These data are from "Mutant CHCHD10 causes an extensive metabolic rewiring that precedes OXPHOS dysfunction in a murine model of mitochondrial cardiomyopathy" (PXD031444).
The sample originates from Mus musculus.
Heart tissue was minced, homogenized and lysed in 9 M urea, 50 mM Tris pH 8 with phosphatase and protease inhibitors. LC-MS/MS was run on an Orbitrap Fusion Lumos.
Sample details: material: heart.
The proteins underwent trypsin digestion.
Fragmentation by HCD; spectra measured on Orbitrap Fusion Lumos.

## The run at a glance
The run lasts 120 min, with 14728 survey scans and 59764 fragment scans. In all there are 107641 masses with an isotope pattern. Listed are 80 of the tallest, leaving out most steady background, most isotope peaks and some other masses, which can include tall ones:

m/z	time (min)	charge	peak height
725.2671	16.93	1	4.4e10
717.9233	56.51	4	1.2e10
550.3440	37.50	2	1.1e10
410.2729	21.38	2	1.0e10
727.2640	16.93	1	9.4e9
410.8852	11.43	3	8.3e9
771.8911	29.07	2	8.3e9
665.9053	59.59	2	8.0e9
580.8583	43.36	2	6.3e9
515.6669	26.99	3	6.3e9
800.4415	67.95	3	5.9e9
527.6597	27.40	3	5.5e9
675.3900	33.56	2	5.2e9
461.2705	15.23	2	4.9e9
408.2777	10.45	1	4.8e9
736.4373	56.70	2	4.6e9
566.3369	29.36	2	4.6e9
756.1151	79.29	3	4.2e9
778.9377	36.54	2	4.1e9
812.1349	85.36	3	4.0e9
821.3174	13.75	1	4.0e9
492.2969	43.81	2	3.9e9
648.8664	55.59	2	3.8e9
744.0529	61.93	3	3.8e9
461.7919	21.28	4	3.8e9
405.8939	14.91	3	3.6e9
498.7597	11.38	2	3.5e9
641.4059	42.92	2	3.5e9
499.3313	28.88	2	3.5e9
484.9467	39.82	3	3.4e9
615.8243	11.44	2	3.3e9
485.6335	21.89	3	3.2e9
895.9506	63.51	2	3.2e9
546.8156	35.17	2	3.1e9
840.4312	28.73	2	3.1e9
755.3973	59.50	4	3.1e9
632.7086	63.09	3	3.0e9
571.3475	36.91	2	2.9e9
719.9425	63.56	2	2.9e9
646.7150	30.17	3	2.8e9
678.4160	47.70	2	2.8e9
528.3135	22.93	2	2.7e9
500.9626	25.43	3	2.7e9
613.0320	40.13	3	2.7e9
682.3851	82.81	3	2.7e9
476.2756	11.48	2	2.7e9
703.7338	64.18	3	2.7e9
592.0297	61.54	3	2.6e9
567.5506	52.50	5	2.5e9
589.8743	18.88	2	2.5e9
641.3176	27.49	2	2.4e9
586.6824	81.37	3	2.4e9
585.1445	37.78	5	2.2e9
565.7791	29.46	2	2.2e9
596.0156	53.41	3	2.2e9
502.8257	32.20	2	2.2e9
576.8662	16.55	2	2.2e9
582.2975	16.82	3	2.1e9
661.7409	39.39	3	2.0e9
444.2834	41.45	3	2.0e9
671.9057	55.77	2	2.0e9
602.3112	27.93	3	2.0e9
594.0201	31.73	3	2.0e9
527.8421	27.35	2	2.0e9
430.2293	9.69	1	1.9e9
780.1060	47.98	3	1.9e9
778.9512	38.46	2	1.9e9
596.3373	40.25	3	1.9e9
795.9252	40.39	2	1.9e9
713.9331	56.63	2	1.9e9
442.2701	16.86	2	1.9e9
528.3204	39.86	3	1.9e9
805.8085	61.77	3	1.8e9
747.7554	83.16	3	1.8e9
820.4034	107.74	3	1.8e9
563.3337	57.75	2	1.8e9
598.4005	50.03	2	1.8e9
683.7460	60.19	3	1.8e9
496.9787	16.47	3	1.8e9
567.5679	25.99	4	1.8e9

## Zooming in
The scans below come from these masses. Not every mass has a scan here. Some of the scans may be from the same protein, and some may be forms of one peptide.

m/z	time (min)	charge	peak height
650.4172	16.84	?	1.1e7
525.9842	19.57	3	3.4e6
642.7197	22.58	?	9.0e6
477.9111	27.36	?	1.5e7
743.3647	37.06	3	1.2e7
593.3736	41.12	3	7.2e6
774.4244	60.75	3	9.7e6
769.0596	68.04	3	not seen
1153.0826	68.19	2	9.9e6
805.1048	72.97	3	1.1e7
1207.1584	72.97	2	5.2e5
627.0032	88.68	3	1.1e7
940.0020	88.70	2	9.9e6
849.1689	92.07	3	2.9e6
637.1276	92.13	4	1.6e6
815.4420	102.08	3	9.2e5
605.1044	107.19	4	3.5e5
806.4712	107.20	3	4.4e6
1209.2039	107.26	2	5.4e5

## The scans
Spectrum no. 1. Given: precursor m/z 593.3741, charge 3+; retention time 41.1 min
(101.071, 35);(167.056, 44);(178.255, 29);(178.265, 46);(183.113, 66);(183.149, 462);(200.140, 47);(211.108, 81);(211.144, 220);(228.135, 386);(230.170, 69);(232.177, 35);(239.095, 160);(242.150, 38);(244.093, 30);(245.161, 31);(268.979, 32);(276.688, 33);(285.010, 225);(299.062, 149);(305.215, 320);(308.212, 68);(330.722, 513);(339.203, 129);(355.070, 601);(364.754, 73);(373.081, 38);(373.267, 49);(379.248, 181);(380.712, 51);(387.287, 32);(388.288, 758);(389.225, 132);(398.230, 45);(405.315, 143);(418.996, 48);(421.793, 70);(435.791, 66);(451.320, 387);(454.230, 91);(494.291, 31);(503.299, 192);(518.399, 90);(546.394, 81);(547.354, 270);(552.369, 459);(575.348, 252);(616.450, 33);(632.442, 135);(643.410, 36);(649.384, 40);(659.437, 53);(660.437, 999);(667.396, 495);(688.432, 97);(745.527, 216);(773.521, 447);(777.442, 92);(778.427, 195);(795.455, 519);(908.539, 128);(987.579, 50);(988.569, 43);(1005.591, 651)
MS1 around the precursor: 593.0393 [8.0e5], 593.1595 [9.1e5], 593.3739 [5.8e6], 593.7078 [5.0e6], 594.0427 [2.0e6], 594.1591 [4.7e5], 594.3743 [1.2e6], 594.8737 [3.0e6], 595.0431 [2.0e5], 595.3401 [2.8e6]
Explained peaks: {"immonium Q": 101.071, "int IP-CO": 183.149, "a2+": 200.140, "b2-NH3+": 211.108, "int IP": 211.144, "b2+": 228.135, "int IQ": 242.150, "int QD": 244.093, "y2++": 276.688, "cleaved tag": 305.215, "b3++": 330.722, "int PIQ": 339.203, "y4-H2O++": 389.225, "y4++": 398.230, "b5++": 435.791, "y1+": 451.320, "int PIQD": 454.230, "y6-H2O++": 494.291, "y6++": 503.299, "int K[+304.2071]I-CO": 518.399, "int K[+304.2071]I": 546.394, "b7-H2O++": 547.354, "y2+": 552.369, "a3+": 632.442, "b3-NH3+": 643.410, "y3-H2O+": 649.384, "b3+": 660.437, "y3+": 667.396, "a4+": 745.527, "b4+": 773.521, "y4-H2O+": 777.442, "y4-NH3+": 778.427, "y4+": 795.455, "y5+": 908.539, "y6-H2O+": 987.579, "y6-NH3+": 988.569, "y6+": 1005.591}
Call: LNK[+304.2071]IPIQDTK[+304.2071] - firm
Source protein: Titin (Ttn, A2ASS6)

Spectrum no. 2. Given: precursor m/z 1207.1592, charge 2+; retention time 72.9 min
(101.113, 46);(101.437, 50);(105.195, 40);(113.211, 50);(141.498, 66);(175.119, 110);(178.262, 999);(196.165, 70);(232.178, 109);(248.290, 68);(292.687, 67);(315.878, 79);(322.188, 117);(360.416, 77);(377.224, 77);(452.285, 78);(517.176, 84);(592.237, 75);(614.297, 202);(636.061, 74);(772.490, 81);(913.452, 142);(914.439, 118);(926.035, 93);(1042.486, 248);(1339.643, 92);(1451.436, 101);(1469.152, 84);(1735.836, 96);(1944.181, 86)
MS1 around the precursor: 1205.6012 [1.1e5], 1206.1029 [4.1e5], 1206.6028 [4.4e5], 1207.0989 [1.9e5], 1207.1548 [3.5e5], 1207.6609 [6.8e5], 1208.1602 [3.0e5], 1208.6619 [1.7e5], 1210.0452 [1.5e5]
Explained peaks: {"y1+": 175.119, "y2+": 322.188, "b1+": 452.285, "y4+": 614.297, "y7+": 913.452, "y8+": 1042.486}
Call: [+304.2071]-FK[+304.2071]TTGLDEGLEYEFR - good
Source protein: Titin (Ttn, A2ASS6)

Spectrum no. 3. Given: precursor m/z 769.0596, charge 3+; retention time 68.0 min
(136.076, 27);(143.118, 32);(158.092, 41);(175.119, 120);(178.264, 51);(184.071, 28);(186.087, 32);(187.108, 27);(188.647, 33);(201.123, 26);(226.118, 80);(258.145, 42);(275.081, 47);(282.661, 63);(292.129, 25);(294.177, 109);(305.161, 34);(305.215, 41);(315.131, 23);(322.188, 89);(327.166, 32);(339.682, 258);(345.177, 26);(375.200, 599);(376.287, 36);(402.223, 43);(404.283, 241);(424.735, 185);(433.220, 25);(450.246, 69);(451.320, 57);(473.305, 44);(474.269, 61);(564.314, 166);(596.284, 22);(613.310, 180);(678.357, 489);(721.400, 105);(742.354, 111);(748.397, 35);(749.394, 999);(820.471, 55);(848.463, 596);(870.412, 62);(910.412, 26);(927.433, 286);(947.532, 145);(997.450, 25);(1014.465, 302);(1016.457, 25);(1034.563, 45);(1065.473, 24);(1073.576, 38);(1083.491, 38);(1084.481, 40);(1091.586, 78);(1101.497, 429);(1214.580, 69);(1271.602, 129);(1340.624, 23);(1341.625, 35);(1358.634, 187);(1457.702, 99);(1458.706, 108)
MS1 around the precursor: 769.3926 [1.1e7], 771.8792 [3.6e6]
Explained peaks: {"immonium Y": 136.076, "y1-NH3+": 158.092, "y1+": 175.119, "int NA": 186.087, "int VS": 187.108, "int LS": 201.123, "int SGL": 258.145, "int C[+57.0215]N": 275.081, "int YQ": 292.129, "y2-NH3+": 305.161, "cleaved tag": 305.215, "int GQE": 315.131, "y2+": 322.188, "int SGLS": 345.177, "a1+": 376.287, "b1+": 404.283, "y3-NH3+": 433.220, "y3+": 450.246, "b2+": 564.314, "y4-NH3+": 596.284, "y4+": 613.310, "b3+": 678.357, "a4+": 721.400, "y5+": 742.354, "b4+": 749.394, "a5+": 820.471, "b5+": 848.463, "y6+": 870.412, "y7-NH3+": 910.412, "y7+": 927.433, "b6+": 947.532, "y8+": 1014.465, "b7+": 1034.563, "b8-H2O+": 1073.576, "y9-H2O+": 1083.491, "b8+": 1091.586, "y9+": 1101.497, "y10+": 1214.580, "y11+": 1271.602, "y12-H2O+": 1340.624, "y12-H2O+ 13C": 1341.625, "y12+": 1358.634, "y13+": 1457.702, "y13+ 13C": 1458.706}
Call: [+304.2071]-VC[+57.0215]NAVVSGLSSGQEYQFR - firm
Source protein: Titin (Ttn, A2ASS6)

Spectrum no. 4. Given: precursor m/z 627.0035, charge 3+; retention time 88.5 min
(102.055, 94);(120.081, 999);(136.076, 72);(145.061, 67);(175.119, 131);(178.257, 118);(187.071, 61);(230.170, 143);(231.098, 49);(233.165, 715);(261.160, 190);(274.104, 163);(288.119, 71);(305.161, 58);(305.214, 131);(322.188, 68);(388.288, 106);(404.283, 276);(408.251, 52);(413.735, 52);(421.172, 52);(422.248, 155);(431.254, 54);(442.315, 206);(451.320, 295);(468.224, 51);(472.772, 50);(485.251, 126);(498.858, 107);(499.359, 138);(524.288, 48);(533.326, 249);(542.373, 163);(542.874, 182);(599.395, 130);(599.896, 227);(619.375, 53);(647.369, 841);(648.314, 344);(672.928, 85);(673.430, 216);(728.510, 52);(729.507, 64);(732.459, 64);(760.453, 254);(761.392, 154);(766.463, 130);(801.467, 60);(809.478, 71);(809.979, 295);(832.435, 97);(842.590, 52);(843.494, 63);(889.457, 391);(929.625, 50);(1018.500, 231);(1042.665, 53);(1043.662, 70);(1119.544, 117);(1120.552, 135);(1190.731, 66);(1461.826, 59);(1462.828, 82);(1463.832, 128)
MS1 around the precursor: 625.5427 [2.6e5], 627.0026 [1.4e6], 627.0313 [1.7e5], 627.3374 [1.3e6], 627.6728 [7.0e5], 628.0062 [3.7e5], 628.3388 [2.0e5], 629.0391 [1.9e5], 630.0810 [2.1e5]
Explained peaks: {"immonium E": 102.055, "immonium F": 120.081, "immonium Y": 136.076, "y1+": 175.119, "int EG": 187.071, "int TE": 231.098, "int TEG": 288.119, "y2-NH3+": 305.161, "cleaved tag": 305.214, "y2+": 322.188, "b1+": 404.283, "y3-NH3+": 468.224, "y3+": 485.251, "b2+": 533.326, "a3+": 619.375, "b3+": 647.369, "y4+": 648.314, "a4+": 732.459, "b4+": 760.453, "y5+": 761.392, "y6+": 832.435, "b5-H2O+": 843.494, "y7+": 889.457, "y8+": 1018.500, "y9+": 1119.544, "y9+ 13C": 1120.552}
Call: [+304.2071]-VENLTEGAIYYFR - firm
Source protein: Titin (Ttn, A2ASS6)

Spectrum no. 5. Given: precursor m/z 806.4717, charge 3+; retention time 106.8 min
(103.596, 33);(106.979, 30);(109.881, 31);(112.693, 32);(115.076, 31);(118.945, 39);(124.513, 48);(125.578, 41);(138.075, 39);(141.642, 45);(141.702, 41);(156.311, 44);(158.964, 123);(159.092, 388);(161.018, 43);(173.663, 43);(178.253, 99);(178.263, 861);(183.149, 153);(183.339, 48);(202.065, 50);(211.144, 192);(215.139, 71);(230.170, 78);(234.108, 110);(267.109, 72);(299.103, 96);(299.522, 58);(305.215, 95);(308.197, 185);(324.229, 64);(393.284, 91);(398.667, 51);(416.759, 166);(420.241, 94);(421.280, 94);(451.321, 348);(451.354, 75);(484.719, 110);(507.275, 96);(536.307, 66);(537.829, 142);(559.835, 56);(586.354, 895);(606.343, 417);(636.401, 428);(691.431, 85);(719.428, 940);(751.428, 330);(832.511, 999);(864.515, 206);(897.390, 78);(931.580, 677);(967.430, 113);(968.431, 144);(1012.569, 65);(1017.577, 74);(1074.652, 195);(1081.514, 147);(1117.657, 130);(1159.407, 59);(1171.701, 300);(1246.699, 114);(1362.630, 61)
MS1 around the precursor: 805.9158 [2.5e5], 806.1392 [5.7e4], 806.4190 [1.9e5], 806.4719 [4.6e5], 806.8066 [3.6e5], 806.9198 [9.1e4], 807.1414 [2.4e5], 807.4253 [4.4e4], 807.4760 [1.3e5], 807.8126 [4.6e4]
Explained peaks: {"immonium W": 159.092, "int PI-CO": 183.149, "int PI": 211.144, "cleaved tag": 305.215, "int PPI": 308.197, "int PII": 324.229, "b1+": 420.241, "int PPII": 421.280, "y1+": 451.321, "b2+": 507.275, "int PPIID": 536.307, "y8++": 537.829, "y9++": 586.354, "b3+": 606.343, "y4+": 636.401, "a4+": 691.431, "b4+": 719.428, "y5+": 751.428, "b5+": 832.511, "y6+": 864.515, "b6+": 931.580, "y8+": 1074.652, "b7+": 1117.657, "y9+": 1171.701, "b8+": 1246.699}
Call: [+304.2071]-DSVLLVWEPPIIDGGAK[+304.2071] - firm
Source protein: Titin (Ttn, A2ASS6)

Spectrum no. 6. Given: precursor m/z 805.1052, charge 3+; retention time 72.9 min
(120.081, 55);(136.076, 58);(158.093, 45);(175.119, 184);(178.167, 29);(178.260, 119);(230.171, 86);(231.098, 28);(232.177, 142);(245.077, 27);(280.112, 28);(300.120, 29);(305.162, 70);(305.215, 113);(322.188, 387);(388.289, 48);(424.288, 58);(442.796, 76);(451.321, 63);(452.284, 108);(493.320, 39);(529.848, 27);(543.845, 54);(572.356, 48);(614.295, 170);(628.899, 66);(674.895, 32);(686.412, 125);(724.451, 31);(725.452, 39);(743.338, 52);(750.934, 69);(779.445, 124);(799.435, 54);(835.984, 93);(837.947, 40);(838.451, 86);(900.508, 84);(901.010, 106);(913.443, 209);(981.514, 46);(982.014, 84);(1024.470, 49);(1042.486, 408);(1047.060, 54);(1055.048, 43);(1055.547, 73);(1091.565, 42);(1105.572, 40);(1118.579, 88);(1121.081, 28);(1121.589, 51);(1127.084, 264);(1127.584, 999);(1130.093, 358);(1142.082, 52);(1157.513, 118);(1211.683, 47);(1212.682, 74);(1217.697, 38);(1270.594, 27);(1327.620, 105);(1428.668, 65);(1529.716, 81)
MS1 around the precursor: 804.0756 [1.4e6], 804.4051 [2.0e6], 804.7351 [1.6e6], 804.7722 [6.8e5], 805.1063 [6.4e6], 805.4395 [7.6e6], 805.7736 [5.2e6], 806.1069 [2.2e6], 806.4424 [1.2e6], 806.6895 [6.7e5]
The same neutral mass as scan 2, in a different charge state and at about the same time. The peaks in common include that scan's b1+, y1+, y2+, y4+, y7+ and y8+.
Explained peaks: {"immonium F": 120.081, "immonium Y": 136.076, "y1-NH3+": 158.093, "y1+": 175.119, "int DE": 245.077, "y2-NH3+": 305.162, "cleaved tag": 305.215, "y2+": 322.188, "a1+": 424.288, "b2++": 442.796, "b1+": 452.284, "b3++": 493.320, "b4++": 543.845, "b5++": 572.356, "y4+": 614.295, "b6++": 628.899, "b7++": 686.412, "y5+": 743.338, "b8++": 750.934, "b9++": 779.445, "precursor-NH3+++": 799.435, "b10++": 835.984, "b11++": 900.508, "b11++ 13C": 901.010, "y7+": 913.443, "y14++": 981.514, "y14++ 13C": 982.014, "y8-H2O+": 1024.470, "y8+": 1042.486, "y9+": 1157.513, "y10+": 1270.594, "y11+": 1327.620, "y12+": 1428.668, "y13+": 1529.716}
Call: [+304.2071]-FK[+304.2071]TTGLDEGLEYEFR - firm
Source protein: Titin (Ttn, A2ASS6)

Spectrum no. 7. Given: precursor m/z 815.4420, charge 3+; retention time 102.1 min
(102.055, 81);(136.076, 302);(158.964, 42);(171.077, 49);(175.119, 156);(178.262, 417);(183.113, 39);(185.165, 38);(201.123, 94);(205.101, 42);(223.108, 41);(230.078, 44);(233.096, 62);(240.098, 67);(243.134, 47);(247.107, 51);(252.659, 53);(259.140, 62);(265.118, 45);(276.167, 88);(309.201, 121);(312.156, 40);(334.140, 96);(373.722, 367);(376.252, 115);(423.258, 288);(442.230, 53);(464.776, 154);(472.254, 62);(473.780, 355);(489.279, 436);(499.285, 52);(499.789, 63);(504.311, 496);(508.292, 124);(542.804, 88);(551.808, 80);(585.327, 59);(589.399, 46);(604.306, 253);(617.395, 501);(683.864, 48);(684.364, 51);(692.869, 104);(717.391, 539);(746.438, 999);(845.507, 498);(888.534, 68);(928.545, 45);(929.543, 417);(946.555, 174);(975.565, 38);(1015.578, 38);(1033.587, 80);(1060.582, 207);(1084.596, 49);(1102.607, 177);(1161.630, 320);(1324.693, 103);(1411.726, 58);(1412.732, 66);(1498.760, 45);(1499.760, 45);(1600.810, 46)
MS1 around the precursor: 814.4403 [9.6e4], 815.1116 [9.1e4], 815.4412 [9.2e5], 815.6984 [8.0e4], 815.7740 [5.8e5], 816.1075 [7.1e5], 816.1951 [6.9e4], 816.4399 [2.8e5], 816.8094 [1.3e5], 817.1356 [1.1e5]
Explained peaks: {"immonium E": 102.055, "immonium Y": 136.076, "y1+": 175.119, "int VT-H2O": 183.113, "int VT": 201.123, "int TM-CO": 205.101, "int DN": 230.078, "int TM": 233.096, "int IE": 243.134, "int YT-H2O": 247.107, "y2-NH3+": 259.140, "int YT": 265.118, "y2+": 276.167, "b1+": 376.252, "int VIDN": 442.230, "y4-NH3+": 472.254, "y4+": 489.279, "b2+": 504.311, "a3+": 589.399, "y5+": 604.306, "b3+": 617.395, "y6+": 717.391, "b4+": 746.438, "b5+": 845.507, "b6-H2O+": 928.545, "y8+": 929.543, "b6+": 946.555, "b7-H2O+": 1015.578, "b7+": 1033.587, "y9+": 1060.582, "b8-H2O+": 1102.607, "y10+": 1161.630, "y11+": 1324.693, "y12+": 1411.726, "y12+ 13C": 1412.732, "y13+": 1498.760, "y13+ 13C": 1499.760}
Call: [+304.2071]-AQIEVTSSYTMLVIDNVTR - firm
Source protein: Titin (Ttn, A2ASS6)

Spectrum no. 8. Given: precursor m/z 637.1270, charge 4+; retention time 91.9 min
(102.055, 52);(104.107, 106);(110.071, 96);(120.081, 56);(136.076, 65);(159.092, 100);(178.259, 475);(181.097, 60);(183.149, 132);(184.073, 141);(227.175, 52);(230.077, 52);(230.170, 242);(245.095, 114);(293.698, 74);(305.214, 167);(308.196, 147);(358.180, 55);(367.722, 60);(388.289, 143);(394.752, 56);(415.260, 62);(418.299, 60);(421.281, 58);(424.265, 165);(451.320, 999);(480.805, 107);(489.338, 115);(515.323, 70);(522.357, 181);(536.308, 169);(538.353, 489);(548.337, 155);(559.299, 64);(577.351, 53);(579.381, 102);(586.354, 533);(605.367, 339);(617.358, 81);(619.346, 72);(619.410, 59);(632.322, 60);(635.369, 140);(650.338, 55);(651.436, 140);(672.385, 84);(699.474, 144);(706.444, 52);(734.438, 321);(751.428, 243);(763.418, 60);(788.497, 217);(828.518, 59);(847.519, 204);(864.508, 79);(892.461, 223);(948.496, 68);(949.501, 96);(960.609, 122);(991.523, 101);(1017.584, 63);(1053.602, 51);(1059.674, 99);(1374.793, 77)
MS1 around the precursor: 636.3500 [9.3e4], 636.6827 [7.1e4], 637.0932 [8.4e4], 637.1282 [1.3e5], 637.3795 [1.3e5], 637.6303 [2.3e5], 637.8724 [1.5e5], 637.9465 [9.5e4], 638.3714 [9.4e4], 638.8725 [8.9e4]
Compared with scan 5, this peptide measures about 128.09 Da heavier. Shared peaks include scan 5's y1+, y5+, y6+ and y9++. Shifted by that mass: that scan's b1+ to 548.337 (b2+ here), b2+ to 635.369 (b3+ here), b3+ to 734.438 (b4+ here), b4+ to 847.519 (b5+ here), b5+ to 960.609 (b6+ here).
Explained peaks: {"immonium E": 102.055, "immonium W": 159.092, "int LL": 227.175, "int DGG": 230.077, "cleaved tag": 305.214, "int PPI": 308.196, "b4++": 367.722, "b5-H2O++": 415.260, "int PPII": 421.281, "b5++": 424.265, "y1+": 451.320, "b6++": 480.805, "y2+": 522.357, "int PPIID": 536.308, "b2+": 548.337, "y9-H2O++": 577.351, "y3+": 579.381, "y9++": 586.354, "b3-H2O+": 617.358, "b3+": 635.369, "a4+": 706.444, "b4+": 734.438, "y5+": 751.428, "b5+": 847.519, "y6+": 864.508, "b6+": 960.609, "b7+": 1059.674, "b9+": 1374.793}
Call: K[+304.2071]DSVLLVWEPPIIDGGAK[+304.2071] - firm
Source protein: Titin (Ttn, A2ASS6)

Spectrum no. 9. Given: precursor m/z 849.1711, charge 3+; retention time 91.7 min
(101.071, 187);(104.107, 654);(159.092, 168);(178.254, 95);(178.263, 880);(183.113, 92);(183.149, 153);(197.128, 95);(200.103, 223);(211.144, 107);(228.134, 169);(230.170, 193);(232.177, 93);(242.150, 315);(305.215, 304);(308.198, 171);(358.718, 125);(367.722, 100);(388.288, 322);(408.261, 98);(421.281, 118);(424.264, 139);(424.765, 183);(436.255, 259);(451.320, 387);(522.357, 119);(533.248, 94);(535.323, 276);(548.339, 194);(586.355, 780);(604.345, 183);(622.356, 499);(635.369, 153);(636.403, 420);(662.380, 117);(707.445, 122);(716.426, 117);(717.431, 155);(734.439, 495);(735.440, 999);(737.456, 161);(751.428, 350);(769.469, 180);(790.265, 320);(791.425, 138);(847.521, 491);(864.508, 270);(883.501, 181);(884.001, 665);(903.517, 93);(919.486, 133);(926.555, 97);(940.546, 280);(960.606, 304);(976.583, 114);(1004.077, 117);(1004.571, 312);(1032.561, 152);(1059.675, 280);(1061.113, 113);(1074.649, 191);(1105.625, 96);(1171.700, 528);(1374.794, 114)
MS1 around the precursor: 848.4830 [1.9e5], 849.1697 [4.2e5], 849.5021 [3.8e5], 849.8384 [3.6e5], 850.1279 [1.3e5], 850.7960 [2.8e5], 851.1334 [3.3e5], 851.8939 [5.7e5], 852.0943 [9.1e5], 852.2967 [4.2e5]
Same neutral mass as scan 8, at another charge and at about the same time. The peaks in common include scan 8's b6+, b7+, b9+, y1+, y2+, y5+, y6+ and y9++.
Explained peaks: {"immonium W": 159.092, "cleaved tag": 305.215, "int PPI": 308.198, "b4-H2O++": 358.718, "b4++": 367.722, "int PPII": 421.281, "b5++": 424.264, "y1+": 451.320, "y2+": 522.357, "b2+": 548.339, "y9++": 586.355, "b3+": 635.369, "y4+": 636.403, "b4-H2O+": 716.426, "b4+": 734.439, "y5+": 751.428, "b5+": 847.521, "y6+": 864.508, "b6+": 960.606, "b7+": 1059.675, "y8+": 1074.649, "y9+": 1171.700, "b9+": 1374.794}
Call: K[+304.2071]DSVLLVWEPPIIDGGAK[+304.2071] - firm
Source protein: Titin (Ttn, A2ASS6)

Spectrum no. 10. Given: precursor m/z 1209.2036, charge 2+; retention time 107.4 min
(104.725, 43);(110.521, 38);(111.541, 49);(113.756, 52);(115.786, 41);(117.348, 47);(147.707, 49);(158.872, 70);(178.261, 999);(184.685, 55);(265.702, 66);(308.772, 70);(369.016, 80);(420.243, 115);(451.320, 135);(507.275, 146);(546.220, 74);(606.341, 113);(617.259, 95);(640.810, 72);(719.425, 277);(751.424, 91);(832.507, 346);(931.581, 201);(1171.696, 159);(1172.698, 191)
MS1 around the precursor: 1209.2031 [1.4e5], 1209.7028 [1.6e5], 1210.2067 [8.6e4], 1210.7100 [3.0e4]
Same neutral mass as scan 5, in a different charge state. The peaks in common include that scan's b2+, b3+, b4+, b5+, b6+, y1+, y5+ and y9+.
Explained peaks: {"b1+": 420.243, "y1+": 451.320, "b2+": 507.275, "b3+": 606.341, "b4+": 719.425, "y5+": 751.424, "b5+": 832.507, "b6+": 931.581, "y9+": 1171.696, "y9+ 13C": 1172.698}
Call: [+304.2071]-DSVLLVWEPPIIDGGAK[+304.2071] - firm
Source protein: Titin (Ttn, A2ASS6)

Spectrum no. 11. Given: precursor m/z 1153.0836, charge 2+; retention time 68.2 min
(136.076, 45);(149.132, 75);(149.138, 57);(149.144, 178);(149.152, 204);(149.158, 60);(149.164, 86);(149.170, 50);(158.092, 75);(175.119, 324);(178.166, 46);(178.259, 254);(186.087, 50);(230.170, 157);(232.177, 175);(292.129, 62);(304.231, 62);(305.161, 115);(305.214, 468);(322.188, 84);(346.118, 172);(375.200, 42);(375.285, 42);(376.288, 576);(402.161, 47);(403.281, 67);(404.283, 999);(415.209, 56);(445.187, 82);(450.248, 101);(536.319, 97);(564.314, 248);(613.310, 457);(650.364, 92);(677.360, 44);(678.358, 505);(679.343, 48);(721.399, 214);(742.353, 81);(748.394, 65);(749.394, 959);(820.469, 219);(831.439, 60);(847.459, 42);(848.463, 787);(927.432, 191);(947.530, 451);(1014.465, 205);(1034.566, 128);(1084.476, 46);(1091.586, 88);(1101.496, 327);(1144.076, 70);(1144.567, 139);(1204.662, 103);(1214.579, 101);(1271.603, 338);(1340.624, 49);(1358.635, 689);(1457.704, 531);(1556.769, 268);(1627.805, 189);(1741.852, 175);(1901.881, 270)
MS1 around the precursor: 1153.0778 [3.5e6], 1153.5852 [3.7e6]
The same neutral mass as scan 3, at another charge and at about the same time. Shared peaks include scan 3's y5+, y7+, y8+, y9+, y10+, y11+, y12+ and y13+.
Explained peaks: {"immonium Y": 136.076, "y1-NH3+": 158.092, "y1+": 175.119, "int NA": 186.087, "int YQ": 292.129, "y2-NH3+": 305.161, "cleaved tag": 305.214, "y2+": 322.188, "int C[+57.0215]NA": 346.118, "a1+": 376.288, "int SGQE": 402.161, "b1+": 404.283, "int C[+57.0215]NAV": 445.187, "y3+": 450.248, "a2+": 536.319, "b2+": 564.314, "y4+": 613.310, "a3+": 650.364, "b3+": 678.358, "a4+": 721.399, "y5+": 742.353, "b4+": 749.394, "a5+": 820.469, "b5-NH3+": 831.439, "b5+": 848.463, "y7+": 927.432, "b6+": 947.530, "y8+": 1014.465, "b7+": 1034.566, "y9-NH3+": 1084.476, "b8+": 1091.586, "y9+": 1101.496, "precursor-H2O++": 1144.076, "precursor-NH3++": 1144.567, "b9+": 1204.662, "y10+": 1214.579, "y11+": 1271.603, "y12-H2O+": 1340.624, "y12+": 1358.635, "y13+": 1457.704, "y14+": 1556.769, "y15+": 1627.805, "y16+": 1741.852, "y17+": 1901.881}
Call: [+304.2071]-VC[+57.0215]NAVVSGLSSGQEYQFR - firm
Source protein: Titin (Ttn, A2ASS6)

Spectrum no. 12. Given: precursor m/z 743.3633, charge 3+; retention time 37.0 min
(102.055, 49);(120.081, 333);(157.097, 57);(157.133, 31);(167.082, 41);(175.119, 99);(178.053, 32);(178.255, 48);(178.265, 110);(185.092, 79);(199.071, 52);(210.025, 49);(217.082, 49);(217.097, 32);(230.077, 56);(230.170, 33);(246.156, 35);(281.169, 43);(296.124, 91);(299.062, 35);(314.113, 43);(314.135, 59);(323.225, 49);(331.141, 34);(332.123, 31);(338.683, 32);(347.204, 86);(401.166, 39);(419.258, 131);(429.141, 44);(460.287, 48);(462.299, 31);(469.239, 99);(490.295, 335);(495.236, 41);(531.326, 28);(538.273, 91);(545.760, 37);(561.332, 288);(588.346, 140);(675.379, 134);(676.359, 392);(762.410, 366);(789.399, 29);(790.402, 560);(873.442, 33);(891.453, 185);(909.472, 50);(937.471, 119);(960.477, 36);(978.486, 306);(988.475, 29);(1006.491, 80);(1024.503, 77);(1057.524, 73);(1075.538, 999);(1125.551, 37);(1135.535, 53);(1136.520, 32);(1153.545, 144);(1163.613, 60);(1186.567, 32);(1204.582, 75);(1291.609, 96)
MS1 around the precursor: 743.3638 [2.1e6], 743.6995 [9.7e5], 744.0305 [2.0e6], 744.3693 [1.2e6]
Explained peaks: {"immonium E": 102.055, "immonium F": 120.081, "int PS-CO": 157.097, "int PS-H2O": 167.082, "y1+": 175.119, "int PS": 185.092, "int SE-H2O": 199.071, "int SE": 217.082, "int DN": 230.077, "y2+": 246.156, "int SEP-H2O": 296.124, "int SEP": 314.135, "y3+": 347.204, "int SEPS": 401.166, "b1+": 419.258, "y4+": 460.287, "a2+": 462.299, "b2+": 490.295, "y5+": 531.326, "y11++": 538.273, "b3+": 561.332, "y6+": 588.346, "y7+": 675.379, "b4+": 676.359, "y8+": 762.410, "b5+": 790.402, "y9-H2O+": 873.442, "y9+": 891.453, "a6+": 909.472, "b6+": 937.471, "y10-H2O+": 960.477, "y10+": 978.486, "b7-H2O+": 1006.491, "b7+": 1024.503, "y11-H2O+": 1057.524, "y11+": 1075.538, "a8+": 1125.551, "b8-H2O+": 1135.535, "b8-NH3+": 1136.520, "b8+": 1153.545, "y12-H2O+": 1186.567, "y12+": 1204.582, "y13+": 1291.609}
Call: [+304.2071]-NAADNFSEPSESSGAITAR - firm
Source protein: Titin (Ttn, A2ASS6)

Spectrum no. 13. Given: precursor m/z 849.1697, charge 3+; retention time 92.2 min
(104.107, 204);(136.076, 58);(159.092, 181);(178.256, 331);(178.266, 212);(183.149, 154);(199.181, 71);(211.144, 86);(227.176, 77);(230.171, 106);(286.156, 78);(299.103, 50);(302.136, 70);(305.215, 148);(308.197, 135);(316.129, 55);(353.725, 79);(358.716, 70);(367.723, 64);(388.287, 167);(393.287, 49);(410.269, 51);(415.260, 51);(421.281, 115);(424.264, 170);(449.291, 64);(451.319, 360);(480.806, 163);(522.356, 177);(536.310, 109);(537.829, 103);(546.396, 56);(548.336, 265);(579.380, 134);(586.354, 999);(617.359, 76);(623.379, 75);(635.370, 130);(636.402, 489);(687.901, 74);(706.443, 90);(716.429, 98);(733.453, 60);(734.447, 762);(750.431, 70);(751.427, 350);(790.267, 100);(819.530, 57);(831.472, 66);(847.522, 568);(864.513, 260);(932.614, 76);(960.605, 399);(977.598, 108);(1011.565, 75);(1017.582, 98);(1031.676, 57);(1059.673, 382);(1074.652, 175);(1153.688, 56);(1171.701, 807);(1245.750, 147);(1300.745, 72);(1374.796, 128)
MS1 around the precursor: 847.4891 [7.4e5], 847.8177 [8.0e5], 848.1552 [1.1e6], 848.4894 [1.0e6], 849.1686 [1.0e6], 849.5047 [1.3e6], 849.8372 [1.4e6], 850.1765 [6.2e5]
The same precursor as scan 9. The peaks in common include that scan's y1+, y2+, y4+, y5+, y6+, y8+, y9+ and y9++.
Explained peaks: {"immonium W": 159.092, "int PI-CO": 183.149, "int LL-CO": 199.181, "int PI": 211.144, "int LL": 227.176, "int VW": 286.156, "int DSV": 302.136, "cleaved tag": 305.215, "int PPI": 308.197, "int WE": 316.129, "b4-H2O++": 358.716, "b4++": 367.723, "b5-H2O++": 415.260, "int PPII": 421.281, "b5++": 424.264, "y1+": 451.319, "b6++": 480.806, "y2+": 522.356, "int PPIID": 536.310, "y8++": 537.829, "b2+": 548.336, "y3+": 579.380, "y9++": 586.354, "b3-H2O+": 617.359, "b8++": 623.379, "b3+": 635.370, "y4+": 636.402, "b9++": 687.901, "b4-H2O+": 716.429, "y5+": 751.427, "a5+": 819.530, "b5+": 847.522, "y6+": 864.513, "a6+": 932.614, "b6+": 960.605, "y7+": 977.598, "a7+": 1031.676, "b7+": 1059.673, "y8+": 1074.652, "y9-H2O+": 1153.688, "y9+": 1171.701, "b8+": 1245.750, "y10+": 1300.745, "b9+": 1374.796}
Call: K[+304.2071]DSVLLVWEPPIIDGGAK[+304.2071] - firm
Source protein: Titin (Ttn, A2ASS6)

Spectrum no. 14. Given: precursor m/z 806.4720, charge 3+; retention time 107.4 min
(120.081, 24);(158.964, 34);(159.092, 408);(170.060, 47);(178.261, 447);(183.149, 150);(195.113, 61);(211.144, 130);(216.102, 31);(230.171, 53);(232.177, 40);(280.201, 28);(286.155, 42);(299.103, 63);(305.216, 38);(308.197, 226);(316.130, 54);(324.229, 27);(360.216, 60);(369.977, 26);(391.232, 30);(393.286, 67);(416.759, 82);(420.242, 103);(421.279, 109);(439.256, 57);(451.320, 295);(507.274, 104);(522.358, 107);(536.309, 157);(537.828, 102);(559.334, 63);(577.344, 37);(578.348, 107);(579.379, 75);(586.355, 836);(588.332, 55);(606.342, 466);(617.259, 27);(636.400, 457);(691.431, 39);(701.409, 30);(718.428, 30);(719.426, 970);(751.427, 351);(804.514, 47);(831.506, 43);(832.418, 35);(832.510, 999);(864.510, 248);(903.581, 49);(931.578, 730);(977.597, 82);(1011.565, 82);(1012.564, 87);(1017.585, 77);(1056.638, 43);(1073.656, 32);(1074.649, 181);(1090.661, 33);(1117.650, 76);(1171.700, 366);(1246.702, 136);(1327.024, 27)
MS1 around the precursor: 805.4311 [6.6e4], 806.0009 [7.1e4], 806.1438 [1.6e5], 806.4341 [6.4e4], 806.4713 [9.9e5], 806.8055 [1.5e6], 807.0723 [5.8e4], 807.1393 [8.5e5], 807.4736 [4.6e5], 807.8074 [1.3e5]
Same precursor as scan 5. Recurring here: scan 5's y1+, y4+, y5+, y6+, y8+, y8++, y9+ and y9++.
Explained peaks: {"immonium W": 159.092, "int PI-CO": 183.149, "int PP": 195.113, "int PI": 211.144, "int VW": 286.155, "cleaved tag": 305.216, "int PPI": 308.197, "int WE": 316.130, "int PII": 324.229, "b1+": 420.242, "int PPII": 421.279, "int PIID": 439.256, "y1+": 451.320, "b2+": 507.274, "y2+": 522.358, "int PPIID": 536.309, "y8++": 537.828, "y9-H2O++": 577.344, "a3+": 578.348, "y3+": 579.379, "y9++": 586.355, "b3-H2O+": 588.332, "b3+": 606.342, "y4+": 636.400, "a4+": 691.431, "b4-H2O+": 701.409, "b4+": 719.426, "y5+": 751.427, "a5+": 804.514, "b5+": 832.510, "y6+": 864.510, "a6+": 903.581, "b6+": 931.578, "y7+": 977.597, "y8-H2O+": 1056.638, "y8+": 1074.649, "b7+": 1117.650, "y9+": 1171.700, "b8+": 1246.702}
Call: [+304.2071]-DSVLLVWEPPIIDGGAK[+304.2071] - firm
Source protein: Titin (Ttn, A2ASS6)

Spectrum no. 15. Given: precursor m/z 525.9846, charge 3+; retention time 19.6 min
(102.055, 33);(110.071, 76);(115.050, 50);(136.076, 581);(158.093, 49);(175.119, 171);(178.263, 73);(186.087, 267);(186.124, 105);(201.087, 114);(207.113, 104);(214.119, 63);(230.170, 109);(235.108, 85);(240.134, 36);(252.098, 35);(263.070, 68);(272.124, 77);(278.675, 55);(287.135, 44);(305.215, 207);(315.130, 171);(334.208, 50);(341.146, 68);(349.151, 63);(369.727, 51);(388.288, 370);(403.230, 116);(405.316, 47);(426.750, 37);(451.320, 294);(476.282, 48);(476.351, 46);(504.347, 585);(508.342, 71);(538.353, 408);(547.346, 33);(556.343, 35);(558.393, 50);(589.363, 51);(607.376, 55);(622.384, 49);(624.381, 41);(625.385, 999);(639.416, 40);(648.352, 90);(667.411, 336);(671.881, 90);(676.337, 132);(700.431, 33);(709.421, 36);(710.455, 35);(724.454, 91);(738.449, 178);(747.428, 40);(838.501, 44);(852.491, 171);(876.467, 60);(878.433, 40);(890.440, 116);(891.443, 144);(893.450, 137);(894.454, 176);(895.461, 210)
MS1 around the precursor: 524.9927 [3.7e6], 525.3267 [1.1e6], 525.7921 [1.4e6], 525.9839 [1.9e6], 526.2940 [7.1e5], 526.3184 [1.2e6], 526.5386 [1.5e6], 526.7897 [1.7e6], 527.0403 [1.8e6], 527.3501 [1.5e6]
Explained peaks: {"immonium Y": 136.076, "int AN-CO": 158.093, "int AN": 186.087, "int NV-CO": 186.124, "int AY-CO": 207.113, "int NV": 214.119, "int AY": 235.108, "cleaved tag": 305.215, "b3++": 334.208, "int YAN": 349.151, "b4++": 369.727, "a1+": 405.316, "b5++": 426.750, "y1+": 451.320, "b6++": 476.282, "a2+": 476.351, "b2+": 504.347, "y2+": 538.353, "y3-H2O+": 607.376, "y3+": 625.385, "a3+": 639.416, "b3+": 667.411, "a4+": 710.455, "y4+": 724.454, "b4+": 738.449, "y5+": 838.501, "b5+": 852.491}
Call: K[+304.2071]AYANVSSK[+304.2071] - good
Source protein: Titin (Ttn, A2ASS6)

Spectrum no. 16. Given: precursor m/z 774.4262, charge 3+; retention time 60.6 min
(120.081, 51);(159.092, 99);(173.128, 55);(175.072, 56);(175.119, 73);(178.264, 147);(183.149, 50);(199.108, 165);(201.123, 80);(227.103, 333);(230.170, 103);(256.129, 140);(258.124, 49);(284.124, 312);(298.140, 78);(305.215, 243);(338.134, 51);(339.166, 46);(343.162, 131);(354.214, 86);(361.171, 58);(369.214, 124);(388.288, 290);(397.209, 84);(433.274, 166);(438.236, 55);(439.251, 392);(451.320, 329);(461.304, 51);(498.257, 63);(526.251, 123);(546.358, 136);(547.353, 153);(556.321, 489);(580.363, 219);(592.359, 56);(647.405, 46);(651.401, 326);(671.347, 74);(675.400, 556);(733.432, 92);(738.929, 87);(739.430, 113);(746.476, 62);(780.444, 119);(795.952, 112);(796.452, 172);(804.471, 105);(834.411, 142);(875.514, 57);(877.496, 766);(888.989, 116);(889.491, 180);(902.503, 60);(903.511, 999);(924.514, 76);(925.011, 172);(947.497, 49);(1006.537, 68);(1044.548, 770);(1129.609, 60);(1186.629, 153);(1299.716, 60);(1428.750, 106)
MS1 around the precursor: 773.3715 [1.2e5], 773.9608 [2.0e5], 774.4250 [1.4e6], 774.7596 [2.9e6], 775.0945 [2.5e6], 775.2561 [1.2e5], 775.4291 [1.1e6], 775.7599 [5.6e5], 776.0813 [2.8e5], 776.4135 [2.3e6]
Explained peaks: {"immonium W": 159.092, "b2+": 175.072, "y1+": 175.119, "b3-H2O+": 256.129, "cleaved tag": 305.215, "b4-H2O+": 343.162, "y3-NH3+": 354.214, "b4+": 361.171, "y6+": 556.321, "y7+": 671.347, "int WNK[+304.2071]": 733.432, "y11++": 738.929, "y11++ 13C": 739.430, "y12++": 795.952, "y12++ 13C": 796.452, "int AWNK[+304.2071]": 804.471, "y8+": 834.411, "y13++": 888.989, "y13++ 13C": 889.491, "y14++": 924.514, "y9+": 947.497, "y10+": 1044.548}
Call: SSVSLAWNK[+304.2071]PIYDGGAPVR - firm
Source protein: Titin (Ttn, A2ASS6)

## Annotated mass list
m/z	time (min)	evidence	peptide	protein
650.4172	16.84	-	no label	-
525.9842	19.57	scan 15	K[+304.2071]AYANVSSK[+304.2071]	Ttn
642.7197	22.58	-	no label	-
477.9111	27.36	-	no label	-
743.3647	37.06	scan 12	[+304.2071]-NAADNFSEPSESSGAITAR	Ttn
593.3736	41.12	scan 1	LNK[+304.2071]IPIQDTK[+304.2071]	Ttn
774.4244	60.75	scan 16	SSVSLAWNK[+304.2071]PIYDGGAPVR	Ttn
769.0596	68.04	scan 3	[+304.2071]-VC[+57.0215]NAVVSGLSSGQEYQFR	Ttn
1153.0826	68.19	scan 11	[+304.2071]-VC[+57.0215]NAVVSGLSSGQEYQFR	Ttn
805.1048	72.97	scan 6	[+304.2071]-FK[+304.2071]TTGLDEGLEYEFR	Ttn
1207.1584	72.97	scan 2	[+304.2071]-FK[+304.2071]TTGLDEGLEYEFR	Ttn
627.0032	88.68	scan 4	[+304.2071]-VENLTEGAIYYFR	Ttn
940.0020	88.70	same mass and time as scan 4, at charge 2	[+304.2071]-VENLTEGAIYYFR	Ttn
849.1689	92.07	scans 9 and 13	K[+304.2071]DSVLLVWEPPIIDGGAK[+304.2071]	Ttn
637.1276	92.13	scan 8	K[+304.2071]DSVLLVWEPPIIDGGAK[+304.2071]	Ttn
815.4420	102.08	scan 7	[+304.2071]-AQIEVTSSYTMLVIDNVTR	Ttn
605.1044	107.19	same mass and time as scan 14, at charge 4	[+304.2071]-DSVLLVWEPPIIDGGAK[+304.2071]	Ttn
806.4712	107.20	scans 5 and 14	[+304.2071]-DSVLLVWEPPIIDGGAK[+304.2071]	Ttn
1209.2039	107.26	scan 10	[+304.2071]-DSVLLVWEPPIIDGGAK[+304.2071]	Ttn

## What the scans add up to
- Scans 1, 2, 3, 4, 5, 6, 7, 8, 9, 10, 11, 12, 13, 14, 15 and 16: 10 peptides of Titin (Ttn, A2ASS6). These scans cover residues 25918-25935, 25949-25957, 25965-25977, 26056-26073, 26343-26367, 26470-26488, 26806-26824 and 26941-26959 of its 35213 residues.